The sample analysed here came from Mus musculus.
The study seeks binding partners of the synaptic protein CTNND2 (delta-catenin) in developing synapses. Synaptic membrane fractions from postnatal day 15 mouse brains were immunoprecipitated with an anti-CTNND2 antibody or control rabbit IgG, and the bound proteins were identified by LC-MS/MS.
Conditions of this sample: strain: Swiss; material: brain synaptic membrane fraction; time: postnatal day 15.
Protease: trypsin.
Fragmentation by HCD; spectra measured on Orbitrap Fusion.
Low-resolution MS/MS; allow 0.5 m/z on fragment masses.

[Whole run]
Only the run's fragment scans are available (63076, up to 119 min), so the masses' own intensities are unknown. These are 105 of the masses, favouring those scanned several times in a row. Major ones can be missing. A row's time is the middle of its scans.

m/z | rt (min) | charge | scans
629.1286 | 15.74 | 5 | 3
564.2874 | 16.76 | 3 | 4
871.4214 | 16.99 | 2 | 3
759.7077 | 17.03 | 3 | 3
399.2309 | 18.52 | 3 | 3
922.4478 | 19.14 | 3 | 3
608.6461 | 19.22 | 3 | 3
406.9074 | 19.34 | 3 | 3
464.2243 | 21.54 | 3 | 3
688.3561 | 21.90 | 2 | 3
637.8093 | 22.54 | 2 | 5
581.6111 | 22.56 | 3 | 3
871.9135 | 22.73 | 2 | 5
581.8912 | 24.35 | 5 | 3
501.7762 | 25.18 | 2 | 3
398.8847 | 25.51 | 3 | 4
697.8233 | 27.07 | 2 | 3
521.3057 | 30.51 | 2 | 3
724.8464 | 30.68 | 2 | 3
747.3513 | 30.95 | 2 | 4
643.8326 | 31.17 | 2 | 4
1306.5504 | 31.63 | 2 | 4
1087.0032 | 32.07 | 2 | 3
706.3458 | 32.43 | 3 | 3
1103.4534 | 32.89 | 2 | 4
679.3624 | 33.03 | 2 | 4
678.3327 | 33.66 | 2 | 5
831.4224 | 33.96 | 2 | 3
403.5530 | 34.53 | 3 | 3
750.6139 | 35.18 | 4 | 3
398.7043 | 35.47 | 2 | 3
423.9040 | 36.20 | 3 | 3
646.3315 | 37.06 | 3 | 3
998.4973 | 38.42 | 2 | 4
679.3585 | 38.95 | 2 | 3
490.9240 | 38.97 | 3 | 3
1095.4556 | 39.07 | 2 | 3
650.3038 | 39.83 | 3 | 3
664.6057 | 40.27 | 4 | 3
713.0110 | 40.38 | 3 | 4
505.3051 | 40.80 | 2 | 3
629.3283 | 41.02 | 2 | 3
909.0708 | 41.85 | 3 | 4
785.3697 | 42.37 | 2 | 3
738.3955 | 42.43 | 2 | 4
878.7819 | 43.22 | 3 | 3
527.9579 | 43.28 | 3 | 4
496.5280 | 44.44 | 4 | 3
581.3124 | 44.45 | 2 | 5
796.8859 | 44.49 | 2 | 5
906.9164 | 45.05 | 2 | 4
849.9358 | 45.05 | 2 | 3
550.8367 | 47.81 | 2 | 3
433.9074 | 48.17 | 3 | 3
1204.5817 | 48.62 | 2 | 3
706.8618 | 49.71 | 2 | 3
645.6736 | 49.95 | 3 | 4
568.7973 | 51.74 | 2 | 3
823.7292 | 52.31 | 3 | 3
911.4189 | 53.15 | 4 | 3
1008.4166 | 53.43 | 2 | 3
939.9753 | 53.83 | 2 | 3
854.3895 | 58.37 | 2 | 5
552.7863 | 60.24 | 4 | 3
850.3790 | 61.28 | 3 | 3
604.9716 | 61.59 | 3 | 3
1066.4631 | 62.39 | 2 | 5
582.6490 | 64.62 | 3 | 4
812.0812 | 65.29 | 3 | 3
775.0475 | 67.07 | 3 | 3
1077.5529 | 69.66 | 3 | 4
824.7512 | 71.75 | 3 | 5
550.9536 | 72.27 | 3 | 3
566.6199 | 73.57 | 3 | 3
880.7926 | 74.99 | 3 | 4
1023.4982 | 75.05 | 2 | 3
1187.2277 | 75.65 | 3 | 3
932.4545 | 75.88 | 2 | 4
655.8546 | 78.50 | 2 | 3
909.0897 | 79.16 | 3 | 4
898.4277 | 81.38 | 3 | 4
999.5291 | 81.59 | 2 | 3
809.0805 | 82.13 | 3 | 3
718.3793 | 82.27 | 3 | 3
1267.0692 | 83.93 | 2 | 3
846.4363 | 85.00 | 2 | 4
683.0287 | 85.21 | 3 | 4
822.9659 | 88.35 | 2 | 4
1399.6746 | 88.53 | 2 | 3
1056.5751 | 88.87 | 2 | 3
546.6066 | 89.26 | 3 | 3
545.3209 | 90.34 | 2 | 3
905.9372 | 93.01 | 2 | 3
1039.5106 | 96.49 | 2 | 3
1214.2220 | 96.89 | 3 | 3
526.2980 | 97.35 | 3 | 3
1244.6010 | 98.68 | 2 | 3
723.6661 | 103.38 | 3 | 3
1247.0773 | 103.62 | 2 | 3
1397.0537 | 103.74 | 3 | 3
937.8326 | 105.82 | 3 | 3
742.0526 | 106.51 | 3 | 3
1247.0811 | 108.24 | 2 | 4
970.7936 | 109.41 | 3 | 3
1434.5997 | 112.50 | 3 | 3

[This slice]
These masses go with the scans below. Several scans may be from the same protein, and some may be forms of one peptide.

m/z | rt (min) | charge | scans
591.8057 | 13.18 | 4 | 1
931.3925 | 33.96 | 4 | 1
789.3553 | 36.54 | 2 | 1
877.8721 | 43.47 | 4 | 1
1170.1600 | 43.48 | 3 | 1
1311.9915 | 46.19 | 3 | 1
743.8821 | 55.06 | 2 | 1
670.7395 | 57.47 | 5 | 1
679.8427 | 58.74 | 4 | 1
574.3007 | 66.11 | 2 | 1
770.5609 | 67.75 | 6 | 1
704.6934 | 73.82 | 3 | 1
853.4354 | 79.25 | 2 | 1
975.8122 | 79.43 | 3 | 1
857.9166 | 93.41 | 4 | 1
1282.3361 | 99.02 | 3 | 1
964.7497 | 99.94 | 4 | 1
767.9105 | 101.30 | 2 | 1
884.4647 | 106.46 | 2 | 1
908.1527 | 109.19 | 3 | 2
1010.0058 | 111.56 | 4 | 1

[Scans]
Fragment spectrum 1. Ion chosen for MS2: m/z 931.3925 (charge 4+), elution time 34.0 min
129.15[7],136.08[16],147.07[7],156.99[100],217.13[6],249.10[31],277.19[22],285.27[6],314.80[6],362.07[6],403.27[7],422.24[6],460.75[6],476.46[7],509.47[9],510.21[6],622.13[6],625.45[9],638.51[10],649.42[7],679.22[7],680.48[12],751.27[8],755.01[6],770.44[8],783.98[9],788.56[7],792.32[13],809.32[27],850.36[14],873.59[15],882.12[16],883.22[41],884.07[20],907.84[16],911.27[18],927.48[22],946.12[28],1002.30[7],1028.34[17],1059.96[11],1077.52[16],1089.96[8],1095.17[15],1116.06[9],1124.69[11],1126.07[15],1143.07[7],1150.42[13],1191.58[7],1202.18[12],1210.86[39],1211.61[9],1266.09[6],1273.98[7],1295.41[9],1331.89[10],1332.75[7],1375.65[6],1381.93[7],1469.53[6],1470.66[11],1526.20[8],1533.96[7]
Identified fragments:
129.15 y(1)-H2O
136.08 imm(Y)
147.07 y(1)
249.10 a(2)
277.19 b(2)
422.24 b(3)-H2O
509.47 y(9)²⁺
788.56 y(21)³⁺
850.36 y(23)³⁺
873.59 y(16)²⁺
1002.30 y(18)²⁺
1059.96 y(19)²⁺
1095.17 y(30)³⁺
1124.69 y(20)²⁺
1191.58 y(11)
1210.86 y(22)²⁺
1331.89 y(24)²⁺
1375.65 y(25)²⁺
1469.53 y(27)²⁺
1533.96 y(28)²⁺
Possible peptides:
1) IYYSEETSSDQGN(deam)EDEEEPKEASSSTELHSSEK	70%
2) IYYSEETSSDQ(deam)GNEDEEEPKEASSSTELHSSEK	10%
Too few site-determining ions to place the modification firmly.

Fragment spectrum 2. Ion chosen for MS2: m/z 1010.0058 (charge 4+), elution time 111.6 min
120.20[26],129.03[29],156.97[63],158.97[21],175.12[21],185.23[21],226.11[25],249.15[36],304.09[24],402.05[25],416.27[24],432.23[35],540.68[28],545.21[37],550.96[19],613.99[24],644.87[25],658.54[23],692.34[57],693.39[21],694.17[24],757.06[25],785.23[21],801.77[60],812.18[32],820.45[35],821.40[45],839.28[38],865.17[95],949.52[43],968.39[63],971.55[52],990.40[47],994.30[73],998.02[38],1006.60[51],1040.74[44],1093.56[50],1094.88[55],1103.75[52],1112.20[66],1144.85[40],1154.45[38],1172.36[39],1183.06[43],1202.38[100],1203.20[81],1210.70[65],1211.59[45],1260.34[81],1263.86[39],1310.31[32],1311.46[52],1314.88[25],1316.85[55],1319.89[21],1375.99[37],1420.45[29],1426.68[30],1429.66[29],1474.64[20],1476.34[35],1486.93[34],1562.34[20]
Identified fragments: no assignments
Possible peptides: none found

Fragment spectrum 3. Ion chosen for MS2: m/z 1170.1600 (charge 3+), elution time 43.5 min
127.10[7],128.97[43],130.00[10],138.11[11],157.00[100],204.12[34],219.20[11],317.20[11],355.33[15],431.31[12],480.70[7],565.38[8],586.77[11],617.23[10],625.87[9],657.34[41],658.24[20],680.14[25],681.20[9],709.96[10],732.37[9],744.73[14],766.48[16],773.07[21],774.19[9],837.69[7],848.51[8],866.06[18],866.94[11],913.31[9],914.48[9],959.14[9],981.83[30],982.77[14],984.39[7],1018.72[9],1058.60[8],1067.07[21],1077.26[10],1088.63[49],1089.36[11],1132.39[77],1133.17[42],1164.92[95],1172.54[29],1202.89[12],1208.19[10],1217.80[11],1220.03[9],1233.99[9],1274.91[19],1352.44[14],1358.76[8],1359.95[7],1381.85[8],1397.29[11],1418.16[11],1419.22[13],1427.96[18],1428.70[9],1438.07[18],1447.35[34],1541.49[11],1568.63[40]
Identified fragments:
128.97 y(1)-H2O
204.12 y(2)
219.20 a(2)
317.20 y(3)
431.31 y(4)
586.77 y(10)²⁺
617.23 b(6)
657.34 y(6)
658.24 y(6) M+1
680.14 y(12)²⁺
732.37 b(7)
744.73 y(21)³⁺ or y(13)²⁺
773.07 y(14)²⁺
837.69 y(15)²⁺
866.06 y(16)²⁺
914.48 y(8)
1067.07 b(21)-H2O²⁺
1077.26 b(10)
1088.63 y(31)³⁺
1172.54 y(10)
1358.76 y(12)
1359.95 y(12) M+1
Possible peptides:
1) DMKGGQDDDDAETGLTEGEGEGEEEKEPENLGK	90%

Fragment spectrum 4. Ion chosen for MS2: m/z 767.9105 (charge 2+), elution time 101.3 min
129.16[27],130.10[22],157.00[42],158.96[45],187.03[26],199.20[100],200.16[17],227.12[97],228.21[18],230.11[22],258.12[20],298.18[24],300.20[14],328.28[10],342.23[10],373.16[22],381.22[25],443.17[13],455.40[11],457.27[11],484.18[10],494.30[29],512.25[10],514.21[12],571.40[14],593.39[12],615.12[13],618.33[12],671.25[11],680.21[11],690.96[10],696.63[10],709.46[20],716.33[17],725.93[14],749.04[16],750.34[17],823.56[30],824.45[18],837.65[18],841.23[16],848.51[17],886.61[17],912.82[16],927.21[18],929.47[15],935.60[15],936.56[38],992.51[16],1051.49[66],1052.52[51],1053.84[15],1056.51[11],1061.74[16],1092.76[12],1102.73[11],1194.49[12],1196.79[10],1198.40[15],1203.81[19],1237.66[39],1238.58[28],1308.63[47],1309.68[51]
Identified fragments:
129.16 y(1)-H2O
158.96 imm(W)
199.20 a(2)
227.12 b(2)
298.18 b(3)
381.22 y(3)
484.18 b(4)
494.30 y(4)
571.40 a(5)
593.39 y(5)
823.56 y(7)
824.45 y(7) M+1
936.56 y(8)
1051.49 y(9)
1052.52 y(9) M+1
1237.66 y(10)
1238.58 y(10) M+1
1308.63 y(11)
Possible peptides:
1) LLAWDLDDVLYAK	99%

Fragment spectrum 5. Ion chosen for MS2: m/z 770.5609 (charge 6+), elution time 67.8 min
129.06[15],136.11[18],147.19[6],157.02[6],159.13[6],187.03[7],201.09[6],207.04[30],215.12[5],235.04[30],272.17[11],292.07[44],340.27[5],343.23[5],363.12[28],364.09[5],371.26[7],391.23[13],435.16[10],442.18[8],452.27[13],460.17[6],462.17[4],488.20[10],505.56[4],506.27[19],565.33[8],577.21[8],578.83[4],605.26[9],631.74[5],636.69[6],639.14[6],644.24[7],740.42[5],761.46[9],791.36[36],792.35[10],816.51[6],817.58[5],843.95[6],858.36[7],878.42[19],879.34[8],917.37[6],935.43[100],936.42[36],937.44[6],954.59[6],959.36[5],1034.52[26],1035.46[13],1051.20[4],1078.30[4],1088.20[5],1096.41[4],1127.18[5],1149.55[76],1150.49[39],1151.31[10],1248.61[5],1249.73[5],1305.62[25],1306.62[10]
Identified fragments: no assignments
Possible peptides: no peptide assigned

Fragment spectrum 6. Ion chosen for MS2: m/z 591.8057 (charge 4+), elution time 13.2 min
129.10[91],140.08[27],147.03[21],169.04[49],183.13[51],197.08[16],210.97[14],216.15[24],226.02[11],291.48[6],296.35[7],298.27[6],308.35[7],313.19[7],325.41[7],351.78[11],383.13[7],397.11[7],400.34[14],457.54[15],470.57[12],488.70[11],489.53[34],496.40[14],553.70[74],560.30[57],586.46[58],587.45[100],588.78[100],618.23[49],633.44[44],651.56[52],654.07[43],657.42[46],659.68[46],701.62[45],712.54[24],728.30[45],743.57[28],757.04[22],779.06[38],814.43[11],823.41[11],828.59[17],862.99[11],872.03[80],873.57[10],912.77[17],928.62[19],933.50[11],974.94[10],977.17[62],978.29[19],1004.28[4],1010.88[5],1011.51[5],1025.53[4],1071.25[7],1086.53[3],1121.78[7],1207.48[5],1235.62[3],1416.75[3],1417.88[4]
Identified fragments:
129.10 y(1)-H2O
147.03 y(1)
216.15 b(2)
296.35 b(3)-NH3
313.19 b(3)
383.13 y(3)-NH3
400.34 y(3)
587.45 parent-H2O⁴⁺
618.23 y(11)²⁺
743.57 y(13)²⁺
779.06 y(14)²⁺
828.59 y(15)²⁺
862.99 y(16)-H2O²⁺
872.03 y(16)²⁺
928.62 y(17)²⁺
977.17 y(18)²⁺
1011.51 y(9)
1235.62 y(11)
Possible peptides:
1) SKPVPISVASYSHGSSQDHPRK	99%

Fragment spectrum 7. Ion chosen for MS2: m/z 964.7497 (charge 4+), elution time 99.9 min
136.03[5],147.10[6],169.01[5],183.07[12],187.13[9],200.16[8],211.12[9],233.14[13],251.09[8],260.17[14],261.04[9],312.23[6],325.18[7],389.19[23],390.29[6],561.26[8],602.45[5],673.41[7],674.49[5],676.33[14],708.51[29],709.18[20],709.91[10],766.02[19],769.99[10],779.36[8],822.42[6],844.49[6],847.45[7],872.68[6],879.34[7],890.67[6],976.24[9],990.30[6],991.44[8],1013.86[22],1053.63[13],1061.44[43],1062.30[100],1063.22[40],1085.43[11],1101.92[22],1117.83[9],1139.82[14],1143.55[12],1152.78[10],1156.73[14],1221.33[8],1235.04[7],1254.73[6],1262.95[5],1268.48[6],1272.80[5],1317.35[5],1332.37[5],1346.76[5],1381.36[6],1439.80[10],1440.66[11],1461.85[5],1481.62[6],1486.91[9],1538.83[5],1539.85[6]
Identified fragments:
147.10 y(1)
233.14 a(2)
260.17 y(2)
389.19 b(3)
390.29 b(3) M+1
561.26 y(4)
602.45 b(5)
673.41 b(6)
708.51 b(13)²⁺
769.99 y(14)²⁺
1061.44 b(30)³⁺
1062.30 y(29)³⁺
1139.82 y(10)
1143.55 y(21)-H2O²⁺
1152.78 y(21)²⁺
1156.73 y(32)³⁺
1221.33 y(22)²⁺
1439.80 y(13)
1440.66 y(13) M+1
1538.83 y(14)
Possible peptides:
1) IFQVNAPINCVCLHPNQAELIVGDQSGAIHIWDLK	90%

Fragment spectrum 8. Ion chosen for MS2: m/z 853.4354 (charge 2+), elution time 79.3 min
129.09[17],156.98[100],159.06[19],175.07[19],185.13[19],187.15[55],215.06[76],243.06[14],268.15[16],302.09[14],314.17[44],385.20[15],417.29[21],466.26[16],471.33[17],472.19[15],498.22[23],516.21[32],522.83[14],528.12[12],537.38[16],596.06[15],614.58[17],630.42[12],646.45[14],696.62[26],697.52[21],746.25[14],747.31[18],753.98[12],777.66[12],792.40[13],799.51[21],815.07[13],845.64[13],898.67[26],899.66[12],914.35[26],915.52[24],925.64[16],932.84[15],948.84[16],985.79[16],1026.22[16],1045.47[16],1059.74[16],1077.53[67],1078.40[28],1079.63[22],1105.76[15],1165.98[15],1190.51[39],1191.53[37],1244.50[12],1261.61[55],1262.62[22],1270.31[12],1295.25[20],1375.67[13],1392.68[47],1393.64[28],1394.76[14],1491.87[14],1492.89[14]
Identified fragments:
129.09 y(1)-H2O
187.15 a(2)
215.06 b(2)
314.17 b(3)
417.29 a(4)
498.22 b(5)-H2O
516.21 b(5)
537.38 y(4)
596.06 y(9)²⁺
746.25 y(12)²⁺
792.40 b(7)
799.51 y(6)
914.35 y(7)
1077.53 y(8)
1078.40 y(8) M+1
1190.51 y(9)
1261.61 y(10)
1262.62 y(10) M+1
1392.68 y(11)
1393.64 y(11) M+1
Possible peptides:
1) TLVMAIYDFDRFSK	99%

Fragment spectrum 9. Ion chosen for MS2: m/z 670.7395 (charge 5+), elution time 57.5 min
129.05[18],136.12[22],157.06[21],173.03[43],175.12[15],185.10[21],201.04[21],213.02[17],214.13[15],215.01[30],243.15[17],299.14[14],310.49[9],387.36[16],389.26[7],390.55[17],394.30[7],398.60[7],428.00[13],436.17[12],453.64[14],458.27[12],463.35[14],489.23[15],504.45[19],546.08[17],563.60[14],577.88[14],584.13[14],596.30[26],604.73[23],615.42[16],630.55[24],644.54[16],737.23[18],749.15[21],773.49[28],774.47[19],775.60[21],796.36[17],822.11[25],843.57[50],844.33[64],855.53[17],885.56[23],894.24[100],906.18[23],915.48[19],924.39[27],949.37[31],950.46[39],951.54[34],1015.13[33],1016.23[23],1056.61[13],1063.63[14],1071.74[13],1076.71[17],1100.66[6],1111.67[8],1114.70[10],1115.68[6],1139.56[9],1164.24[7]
Identified fragments:
136.12 imm(Y)
157.06 y(1)-H2O
173.03 a(2)
175.12 y(1)
201.04 b(2)
387.36 y(6)²⁺
398.60 b(7)²⁺
458.27 y(8)²⁺
604.73 b(11)²⁺
773.49 y(6)
796.36 b(7)
843.57 y(15)²⁺
844.33 y(7)
894.24 y(16)²⁺
915.48 y(8)
924.39 b(8)
950.46 y(17)²⁺
1015.13 y(18)²⁺
1071.74 y(19)²⁺
1164.24 y(21)²⁺
Possible peptides:
1) TVQHQDSQVNALEITPDRSMIAAAGYQHIR	99%

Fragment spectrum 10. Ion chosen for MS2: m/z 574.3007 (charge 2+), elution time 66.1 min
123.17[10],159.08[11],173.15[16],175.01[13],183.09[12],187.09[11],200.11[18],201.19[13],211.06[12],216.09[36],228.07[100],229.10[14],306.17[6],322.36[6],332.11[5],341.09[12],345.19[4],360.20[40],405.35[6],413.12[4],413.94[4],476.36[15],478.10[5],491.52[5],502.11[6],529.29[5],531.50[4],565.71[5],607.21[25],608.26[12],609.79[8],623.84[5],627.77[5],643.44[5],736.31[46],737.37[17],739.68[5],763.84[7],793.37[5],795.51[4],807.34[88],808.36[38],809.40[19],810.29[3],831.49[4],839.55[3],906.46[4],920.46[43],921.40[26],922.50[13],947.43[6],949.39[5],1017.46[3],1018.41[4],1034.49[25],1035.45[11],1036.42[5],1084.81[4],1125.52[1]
Identified fragments:
175.01 y(1)
200.11 a(2)
211.06 b(2)-NH3
228.07 b(2)
306.17 y(2)
341.09 b(3)
476.36 y(4)
607.21 y(5)
608.26 y(5) M+1
736.31 y(6)
737.37 y(6) M+1
807.34 y(7)
808.36 y(7) M+1
920.46 y(8)
921.40 y(8) M+1
1017.46 y(9)-NH3
1034.49 y(9)
1035.45 y(9) M+1
Possible peptides:
1) INIAEMAVMR	99%

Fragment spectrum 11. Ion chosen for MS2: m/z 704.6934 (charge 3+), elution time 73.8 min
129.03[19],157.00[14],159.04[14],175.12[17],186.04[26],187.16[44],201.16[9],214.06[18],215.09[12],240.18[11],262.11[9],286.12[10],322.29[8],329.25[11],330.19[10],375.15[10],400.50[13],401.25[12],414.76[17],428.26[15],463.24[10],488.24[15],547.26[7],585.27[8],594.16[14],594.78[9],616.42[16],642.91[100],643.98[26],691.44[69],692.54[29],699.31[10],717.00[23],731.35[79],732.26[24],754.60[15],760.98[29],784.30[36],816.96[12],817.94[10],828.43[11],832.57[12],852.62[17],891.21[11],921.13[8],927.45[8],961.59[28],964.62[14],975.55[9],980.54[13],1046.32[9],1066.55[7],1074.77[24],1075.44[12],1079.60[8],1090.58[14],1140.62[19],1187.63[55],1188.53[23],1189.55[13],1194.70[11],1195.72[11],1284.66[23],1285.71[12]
Identified fragments:
175.12 y(1) or b(2)
262.11 y(2)
286.12 b(3)-H2O
375.15 y(3)
414.76 b(8)²⁺
463.24 b(9)²⁺
488.24 y(4)
547.26 b(5)
585.27 y(10)-H2O²⁺
594.78 y(10)²⁺
616.42 y(5)
642.91 y(11)²⁺
691.44 y(12)²⁺
731.35 b(7)
732.26 b(7) M+1
828.43 b(8)
832.57 y(7)
961.59 y(8)
1090.58 y(9)
1187.63 y(10)
1188.53 y(10) M+1
1284.66 y(11)
1285.71 y(11) M+1
Possible peptides:
1) SSEKDLAPPPEECLQLISR	99%

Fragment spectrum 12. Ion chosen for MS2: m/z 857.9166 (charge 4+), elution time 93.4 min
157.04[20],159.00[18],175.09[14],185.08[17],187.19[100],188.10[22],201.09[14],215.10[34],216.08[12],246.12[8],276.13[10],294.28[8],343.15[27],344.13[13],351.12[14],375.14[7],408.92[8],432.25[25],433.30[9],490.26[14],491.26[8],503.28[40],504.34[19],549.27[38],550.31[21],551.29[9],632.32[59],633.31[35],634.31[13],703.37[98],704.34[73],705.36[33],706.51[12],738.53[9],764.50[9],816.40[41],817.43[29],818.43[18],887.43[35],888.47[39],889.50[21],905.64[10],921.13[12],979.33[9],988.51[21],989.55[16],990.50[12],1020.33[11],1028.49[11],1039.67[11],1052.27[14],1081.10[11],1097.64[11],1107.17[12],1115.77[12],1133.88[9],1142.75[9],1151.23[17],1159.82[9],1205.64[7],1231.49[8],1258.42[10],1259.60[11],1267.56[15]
Identified fragments:
157.04 y(1)-H2O
175.09 y(1)
246.12 y(2)
343.15 y(6)²⁺
432.25 y(4)
433.30 y(4) M+1
764.50 b(13)²⁺
887.43 y(16)²⁺
988.51 b(17)²⁺
1267.56 y(11)
Possible peptides:
1) CHYMTIHNVTPDDEGVYSVIARLEPRGEAR	90%

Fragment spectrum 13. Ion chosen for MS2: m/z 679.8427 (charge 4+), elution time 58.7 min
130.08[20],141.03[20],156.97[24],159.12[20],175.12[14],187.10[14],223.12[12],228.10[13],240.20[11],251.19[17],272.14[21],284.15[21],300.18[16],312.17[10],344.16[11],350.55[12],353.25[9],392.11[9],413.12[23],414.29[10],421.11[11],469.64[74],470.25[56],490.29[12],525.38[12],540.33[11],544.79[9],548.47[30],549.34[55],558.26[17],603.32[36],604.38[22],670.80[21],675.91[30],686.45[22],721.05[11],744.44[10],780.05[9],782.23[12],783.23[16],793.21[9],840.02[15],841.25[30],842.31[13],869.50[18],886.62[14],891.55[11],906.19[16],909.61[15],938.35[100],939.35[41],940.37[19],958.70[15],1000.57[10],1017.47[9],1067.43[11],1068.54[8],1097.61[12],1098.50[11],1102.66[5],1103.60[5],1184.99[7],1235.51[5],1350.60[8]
Identified fragments:
156.97 y(1)-H2O
175.12 y(1)
228.10 y(2)-H2O
312.17 y(5)²⁺
392.11 y(7)²⁺
421.11 b(8)²⁺ or y(8)²⁺
470.25 y(9)²⁺
549.34 y(15)-H2O³⁺ or b(15)-H2O³⁺
783.23 y(7)
841.25 b(8)
842.31 b(8) M+1
938.35 y(17)²⁺
Possible peptides:
1) MAGHEAEDVLDILRLNVGGCIYTAR	90%

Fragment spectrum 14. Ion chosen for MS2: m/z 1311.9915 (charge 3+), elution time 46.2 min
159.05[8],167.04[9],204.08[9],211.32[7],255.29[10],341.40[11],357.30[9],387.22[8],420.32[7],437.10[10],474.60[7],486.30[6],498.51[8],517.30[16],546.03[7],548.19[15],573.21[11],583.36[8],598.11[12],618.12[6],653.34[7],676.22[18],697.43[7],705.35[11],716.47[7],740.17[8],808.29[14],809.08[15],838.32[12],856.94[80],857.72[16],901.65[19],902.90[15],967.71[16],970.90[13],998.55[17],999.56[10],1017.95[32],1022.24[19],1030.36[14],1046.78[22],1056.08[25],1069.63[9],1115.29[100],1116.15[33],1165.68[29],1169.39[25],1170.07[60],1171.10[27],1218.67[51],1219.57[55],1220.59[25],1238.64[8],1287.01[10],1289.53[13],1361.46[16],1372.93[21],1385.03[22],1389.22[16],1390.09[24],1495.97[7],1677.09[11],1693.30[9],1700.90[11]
Identified fragments:
387.22 b(7)²⁺
486.30 y(9)²⁺
583.36 y(11)²⁺
676.22 b(6) or b(12)²⁺
856.94 y(16)²⁺
901.65 b(16)²⁺ or b(8)
998.55 b(18)²⁺
1017.95 y(19)²⁺
1115.29 y(21)²⁺
1165.68 y(11)
1170.07 y(22)-H2O²⁺
1385.03 b(25)²⁺
Possible peptides:
1) GNYNRAPQQQPPPQQPPPPQPPPQQPPPPPSYSPAR picked at isotope +1	85%

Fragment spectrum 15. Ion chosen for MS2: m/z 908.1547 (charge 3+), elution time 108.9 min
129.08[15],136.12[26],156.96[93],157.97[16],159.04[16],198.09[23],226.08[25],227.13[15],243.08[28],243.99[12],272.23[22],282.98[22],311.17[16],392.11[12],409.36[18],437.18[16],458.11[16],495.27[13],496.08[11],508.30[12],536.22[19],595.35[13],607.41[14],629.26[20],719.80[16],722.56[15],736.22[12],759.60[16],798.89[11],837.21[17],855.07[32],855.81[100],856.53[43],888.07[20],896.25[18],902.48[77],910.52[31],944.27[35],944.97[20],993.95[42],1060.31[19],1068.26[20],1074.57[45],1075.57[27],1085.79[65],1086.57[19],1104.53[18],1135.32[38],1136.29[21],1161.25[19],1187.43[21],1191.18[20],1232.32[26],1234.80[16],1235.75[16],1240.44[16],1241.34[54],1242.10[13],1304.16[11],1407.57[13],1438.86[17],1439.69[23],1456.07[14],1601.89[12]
Identified fragments:
136.12 imm(Y)
156.96 y(1)-H2O
159.04 imm(W)
226.08 b(2)-NH3
243.08 b(2)
272.23 y(2)
437.18 b(4)-NH3
458.11 y(3)
536.22 b(5)-NH3
719.80 y(13)²⁺
759.60 b(15)-H2O²⁺
837.21 y(15)²⁺
902.48 parent-H2O³⁺
944.27 y(17)²⁺
993.95 y(18)²⁺
1074.57 y(9)
1075.57 y(9) M+1
1085.79 y(20)²⁺
1104.53 b(11)-NH3
1135.32 y(21)²⁺
1187.43 y(10)
1438.86 y(13)
1601.89 y(14)
Possible peptides:
1) QNPNVALVLTAYGGHIGFLEGIWPR	99%

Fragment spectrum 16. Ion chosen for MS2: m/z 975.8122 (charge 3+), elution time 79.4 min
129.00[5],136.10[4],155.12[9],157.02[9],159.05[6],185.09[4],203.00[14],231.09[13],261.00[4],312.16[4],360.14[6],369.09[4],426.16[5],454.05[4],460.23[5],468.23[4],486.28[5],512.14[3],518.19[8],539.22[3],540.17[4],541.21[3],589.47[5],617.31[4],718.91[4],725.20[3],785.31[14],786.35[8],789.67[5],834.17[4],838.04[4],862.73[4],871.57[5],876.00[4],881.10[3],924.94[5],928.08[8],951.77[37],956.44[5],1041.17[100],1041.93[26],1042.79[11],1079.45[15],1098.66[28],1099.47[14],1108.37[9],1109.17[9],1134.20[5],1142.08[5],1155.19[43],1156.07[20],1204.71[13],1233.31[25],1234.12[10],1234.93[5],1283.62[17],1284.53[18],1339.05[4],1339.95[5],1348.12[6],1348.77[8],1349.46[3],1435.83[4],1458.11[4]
Identified fragments:
136.10 imm(Y)
157.02 y(1)-H2O
203.00 a(2)
231.09 b(2)
360.14 b(3)
518.19 b(5)
871.57 y(16)²⁺
928.08 y(17)²⁺
1041.17 y(19)²⁺
1079.45 y(11)
1098.66 y(20)²⁺
1155.19 y(21)²⁺
1204.71 y(22)²⁺
1233.31 y(23)²⁺
1283.62 y(24)²⁺
1284.53 a(12)
1348.12 y(25)²⁺
Possible peptides:
1) VMETGVIDPEIQRYNTPGFSGCLSGVR	90%

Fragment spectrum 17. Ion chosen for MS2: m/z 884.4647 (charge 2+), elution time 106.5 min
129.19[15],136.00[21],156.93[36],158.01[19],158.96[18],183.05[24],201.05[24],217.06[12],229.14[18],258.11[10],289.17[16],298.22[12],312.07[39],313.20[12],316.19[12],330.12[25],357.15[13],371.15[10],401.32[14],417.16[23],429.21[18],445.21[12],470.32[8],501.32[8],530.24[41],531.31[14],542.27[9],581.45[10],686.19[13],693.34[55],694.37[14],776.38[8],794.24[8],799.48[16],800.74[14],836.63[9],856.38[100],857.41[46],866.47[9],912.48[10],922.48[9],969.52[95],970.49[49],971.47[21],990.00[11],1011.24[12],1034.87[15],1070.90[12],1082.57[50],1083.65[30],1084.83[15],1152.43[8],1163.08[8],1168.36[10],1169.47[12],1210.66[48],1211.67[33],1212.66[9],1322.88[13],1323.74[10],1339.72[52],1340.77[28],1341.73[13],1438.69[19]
Identified fragments:
136.00 imm(Y)
183.05 b(2)-H2O
201.05 b(2)
289.17 y(2)
312.07 b(3)-H2O
330.12 b(3)
417.16 y(3)
429.21 b(4)
530.24 y(4)
531.31 y(4) M+1
686.19 b(6)
693.34 y(5)
694.37 y(5) M+1
799.48 b(7)
856.38 y(6)
857.41 y(6) M+1
912.48 b(8)
969.52 y(7)
970.49 y(7) M+1
1082.57 y(8)
1083.65 y(8) M+1
1210.66 y(9)
1211.67 y(9) M+1
1339.72 y(10)
1340.77 y(10) M+1
1438.69 y(11)
Possible peptides:
1) LSEVEQLLYYLQNR	99%

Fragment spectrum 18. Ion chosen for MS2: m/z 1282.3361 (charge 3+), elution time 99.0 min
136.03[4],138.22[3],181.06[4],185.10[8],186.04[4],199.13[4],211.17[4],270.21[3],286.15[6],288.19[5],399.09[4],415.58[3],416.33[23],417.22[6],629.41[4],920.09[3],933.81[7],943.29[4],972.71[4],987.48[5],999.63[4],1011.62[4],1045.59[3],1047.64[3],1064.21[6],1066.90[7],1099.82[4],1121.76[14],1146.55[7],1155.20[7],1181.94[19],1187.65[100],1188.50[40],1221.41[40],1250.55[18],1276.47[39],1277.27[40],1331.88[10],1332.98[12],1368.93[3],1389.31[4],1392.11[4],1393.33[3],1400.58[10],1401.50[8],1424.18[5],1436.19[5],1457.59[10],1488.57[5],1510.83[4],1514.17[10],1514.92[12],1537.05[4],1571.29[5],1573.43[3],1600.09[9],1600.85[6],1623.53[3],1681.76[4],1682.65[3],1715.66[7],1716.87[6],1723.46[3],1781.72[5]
Identified fragments:
136.03 imm(Y)
185.10 b(2)
416.33 y(3)
417.22 y(3) M+1
629.41 b(6)-H2O
1146.55 y(21)²⁺
1181.94 y(22)²⁺ or b(34)³⁺
1187.65 y(33)³⁺
1221.41 y(34)³⁺
1276.47 parent-H2O³⁺
1331.88 y(25)²⁺
1400.58 y(26)²⁺
1457.59 y(27)²⁺
1510.83 y(13)-NH3
1514.17 y(28)²⁺
1571.29 y(29)²⁺
1600.09 y(30)²⁺
Possible peptides:
1) LATPTYGDLNHLVSATMSGVTTSLRFPGQLNADLRK	90%

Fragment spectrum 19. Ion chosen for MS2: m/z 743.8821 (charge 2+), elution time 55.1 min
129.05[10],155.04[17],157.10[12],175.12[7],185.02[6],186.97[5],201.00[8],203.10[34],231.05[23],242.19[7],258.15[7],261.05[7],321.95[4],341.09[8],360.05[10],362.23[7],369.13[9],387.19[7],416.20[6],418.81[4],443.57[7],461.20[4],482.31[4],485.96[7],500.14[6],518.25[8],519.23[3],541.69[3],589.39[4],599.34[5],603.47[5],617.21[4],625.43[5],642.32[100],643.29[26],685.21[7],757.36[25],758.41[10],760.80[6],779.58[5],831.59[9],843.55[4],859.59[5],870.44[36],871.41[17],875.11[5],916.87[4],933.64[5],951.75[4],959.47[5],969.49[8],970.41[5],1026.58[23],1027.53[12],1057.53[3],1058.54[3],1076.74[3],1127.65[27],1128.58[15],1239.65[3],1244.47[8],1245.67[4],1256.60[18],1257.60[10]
Relative to scan 16, this peptide measures about 1438.67 Da lighter. The peaks in common include scan 16's b(2), b(3) and b(5).
Identified fragments:
157.10 y(1)-H2O
175.12 y(1)
203.10 a(2)
231.05 b(2)
360.05 b(3)
416.20 y(3)
461.20 b(4)
500.14 b(5)-H2O
518.25 b(5)
519.23 b(5) M+1
599.34 b(6)-H2O
617.21 b(6)
642.32 y(5)
643.29 y(5) M+1
757.36 y(6)
758.41 y(6) M+1
870.44 y(7)
871.41 y(7) M+1
969.49 y(8)
970.41 y(8) M+1
1026.58 y(9)
1027.53 y(9) M+1
1127.65 y(10)
1128.58 y(10) M+1
1239.65 y(11)-NH3
1256.60 y(11)
1257.60 y(11) M+1
Possible peptides:
1) VMETGVIDPEIQR	99%

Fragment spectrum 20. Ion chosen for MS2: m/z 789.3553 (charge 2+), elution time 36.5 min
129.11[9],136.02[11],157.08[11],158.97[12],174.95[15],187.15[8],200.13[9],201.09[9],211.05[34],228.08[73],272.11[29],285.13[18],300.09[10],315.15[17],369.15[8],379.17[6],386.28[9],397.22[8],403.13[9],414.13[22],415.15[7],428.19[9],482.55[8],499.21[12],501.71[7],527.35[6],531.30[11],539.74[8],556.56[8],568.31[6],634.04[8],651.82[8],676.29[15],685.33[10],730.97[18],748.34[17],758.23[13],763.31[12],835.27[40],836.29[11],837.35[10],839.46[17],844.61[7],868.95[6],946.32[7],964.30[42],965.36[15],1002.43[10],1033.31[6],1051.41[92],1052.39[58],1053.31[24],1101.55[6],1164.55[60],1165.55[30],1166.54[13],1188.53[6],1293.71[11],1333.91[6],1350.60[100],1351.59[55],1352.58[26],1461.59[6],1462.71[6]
Identified fragments:
157.08 y(1)-H2O
174.95 y(1)
200.13 a(2)
211.05 b(2)-NH3
228.08 b(2)
272.11 y(2)
285.13 b(3)
397.22 b(4)-NH3
403.13 y(3)
414.13 b(4)
415.15 b(4) M+1
482.55 y(9)²⁺
499.21 a(5)
527.35 b(5)
531.30 y(5)
730.97 y(14)-H2O²⁺
748.34 y(7)
835.27 y(8)
836.29 y(8) M+1
946.32 y(9)-H2O
964.30 y(9)
965.36 y(9) M+1
1033.31 y(10)-H2O
1051.41 y(10)
1052.39 y(10) M+1
1164.55 y(11)
1165.55 y(11) M+1
1350.60 y(13)
1351.59 y(13) M+1
1461.59 y(14)-NH3
1462.71 y(14)-NH3 M+1
Possible peptides:
1) VQGELSESNCGAMPR	99%

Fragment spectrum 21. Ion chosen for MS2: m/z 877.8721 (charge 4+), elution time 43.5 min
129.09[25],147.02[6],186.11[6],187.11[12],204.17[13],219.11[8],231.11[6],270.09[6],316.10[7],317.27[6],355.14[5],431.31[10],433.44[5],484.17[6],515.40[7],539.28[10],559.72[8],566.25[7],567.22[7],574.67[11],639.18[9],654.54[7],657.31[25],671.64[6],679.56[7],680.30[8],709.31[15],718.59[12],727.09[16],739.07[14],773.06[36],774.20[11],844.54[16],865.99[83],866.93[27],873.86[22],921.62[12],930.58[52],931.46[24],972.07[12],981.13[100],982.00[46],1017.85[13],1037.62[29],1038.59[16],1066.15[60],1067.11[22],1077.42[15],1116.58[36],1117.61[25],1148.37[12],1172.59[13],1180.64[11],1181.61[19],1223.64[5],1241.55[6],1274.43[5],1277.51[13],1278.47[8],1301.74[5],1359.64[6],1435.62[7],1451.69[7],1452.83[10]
The same neutral mass as scan 3, in a different charge state and at about the same time. The peaks in common include scan 3's b(10), y(2), y(4), y(6), y(10), y(14)²⁺ and y(16)²⁺.
Identified fragments:
129.09 y(1)-H2O
147.02 y(1)
186.11 y(2)-H2O
187.11 y(2)-NH3
204.17 y(2)
219.11 a(2)
431.31 y(4)
539.28 b(10)²⁺
574.67 b(11)²⁺
639.18 b(12)²⁺ or y(6)-H2O
654.54 y(18)³⁺
657.31 y(6)
718.59 b(14)²⁺
773.06 y(14)²⁺
865.99 y(16)²⁺
921.62 y(17)-H2O²⁺
930.58 y(17)²⁺
972.07 y(18)-H2O²⁺
981.13 y(18)²⁺
1037.62 y(19)²⁺
1066.15 y(20)²⁺
1077.42 b(10)
1116.58 y(21)²⁺
1148.37 b(11)
1172.59 y(10)
1274.43 y(24)²⁺
1277.51 b(12)
1278.47 b(12) M+1
1301.74 y(11)
1435.62 b(14)
Possible peptides:
1) DMKGGQDDDDAETGLTEGEGEGEEEKEPENLGK	99%

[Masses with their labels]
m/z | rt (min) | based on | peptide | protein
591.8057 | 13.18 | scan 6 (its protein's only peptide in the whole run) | SKPVPISVASYSHGSSQDHPRK | Arhgap20 (rests on one peptide)
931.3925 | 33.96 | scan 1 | IYYSEETSSDQGN(deam)EDEEEPKEASSSTELHSSEK (uncertain) | Plcg1, if the peptide is right
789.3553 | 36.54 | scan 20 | VQGELSESNCGAMPR | Cntnap1
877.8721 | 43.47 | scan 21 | DMKGGQDDDDAETGLTEGEGEGEEEKEPENLGK | Syt2
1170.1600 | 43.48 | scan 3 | DMKGGQDDDDAETGLTEGEGEGEEEKEPENLGK | Syt2
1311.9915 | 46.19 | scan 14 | GNYNRAPQQQPPPQQPPPPQPPPQQPPPPPSYSPAR picked at isotope +1 | Hnrnpul1
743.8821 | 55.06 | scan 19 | VMETGVIDPEIQR | Cntnap1
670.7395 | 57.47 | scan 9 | TVQHQDSQVNALEITPDRSMIAAAGYQHIR | Mlst8
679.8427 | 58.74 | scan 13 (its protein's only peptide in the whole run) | MAGHEAEDVLDILRLNVGGCIYTAR | Kctd18 (rests on one peptide)
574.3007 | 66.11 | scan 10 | INIAEMAVMR | Cntnap1
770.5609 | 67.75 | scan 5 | no label | -
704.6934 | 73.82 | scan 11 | SSEKDLAPPPEECLQLISR | Nup88
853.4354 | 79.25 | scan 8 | TLVMAIYDFDRFSK | Syt2
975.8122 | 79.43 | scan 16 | VMETGVIDPEIQRYNTPGFSGCLSGVR | Cntnap1
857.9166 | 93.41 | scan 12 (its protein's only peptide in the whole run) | CHYMTIHNVTPDDEGVYSVIARLEPRGEAR | Ttn (rests on one peptide)
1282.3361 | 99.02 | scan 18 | LATPTYGDLNHLVSATMSGVTTSLRFPGQLNADLRK | Tubb3
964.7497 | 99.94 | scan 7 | IFQVNAPINCVCLHPNQAELIVGDQSGAIHIWDLK | Mlst8
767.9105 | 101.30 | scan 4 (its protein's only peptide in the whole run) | LLAWDLDDVLYAK | Gal3st3 (rests on one peptide)
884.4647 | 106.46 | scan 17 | LSEVEQLLYYLQNR | Kifap3
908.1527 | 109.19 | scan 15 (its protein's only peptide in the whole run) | QNPNVALVLTAYGGHIGFLEGIWPR | Abhd3 (rests on one peptide)
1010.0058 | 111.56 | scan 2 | no label | -

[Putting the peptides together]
- Scans 3, 8 and 21: 2 peptides of Synaptotagmin-2 (Syt2, P46097). These scans cover residues 113-145 and 224-237 of its 422 residues.
- Scans 7 and 9: 2 peptides of Target of rapamycin complex subunit LST8 (Mlst8, Q9DCJ1). These scans cover residues 37-66 and 124-158 of its 326 residues.
- Scans 10, 16, 19 and 20: 4 peptides of Contactin-associated protein 1 (Cntnap1, O54991). These scans cover residues 333-342, 1189-1215 and 1242-1256 of its 1385 residues.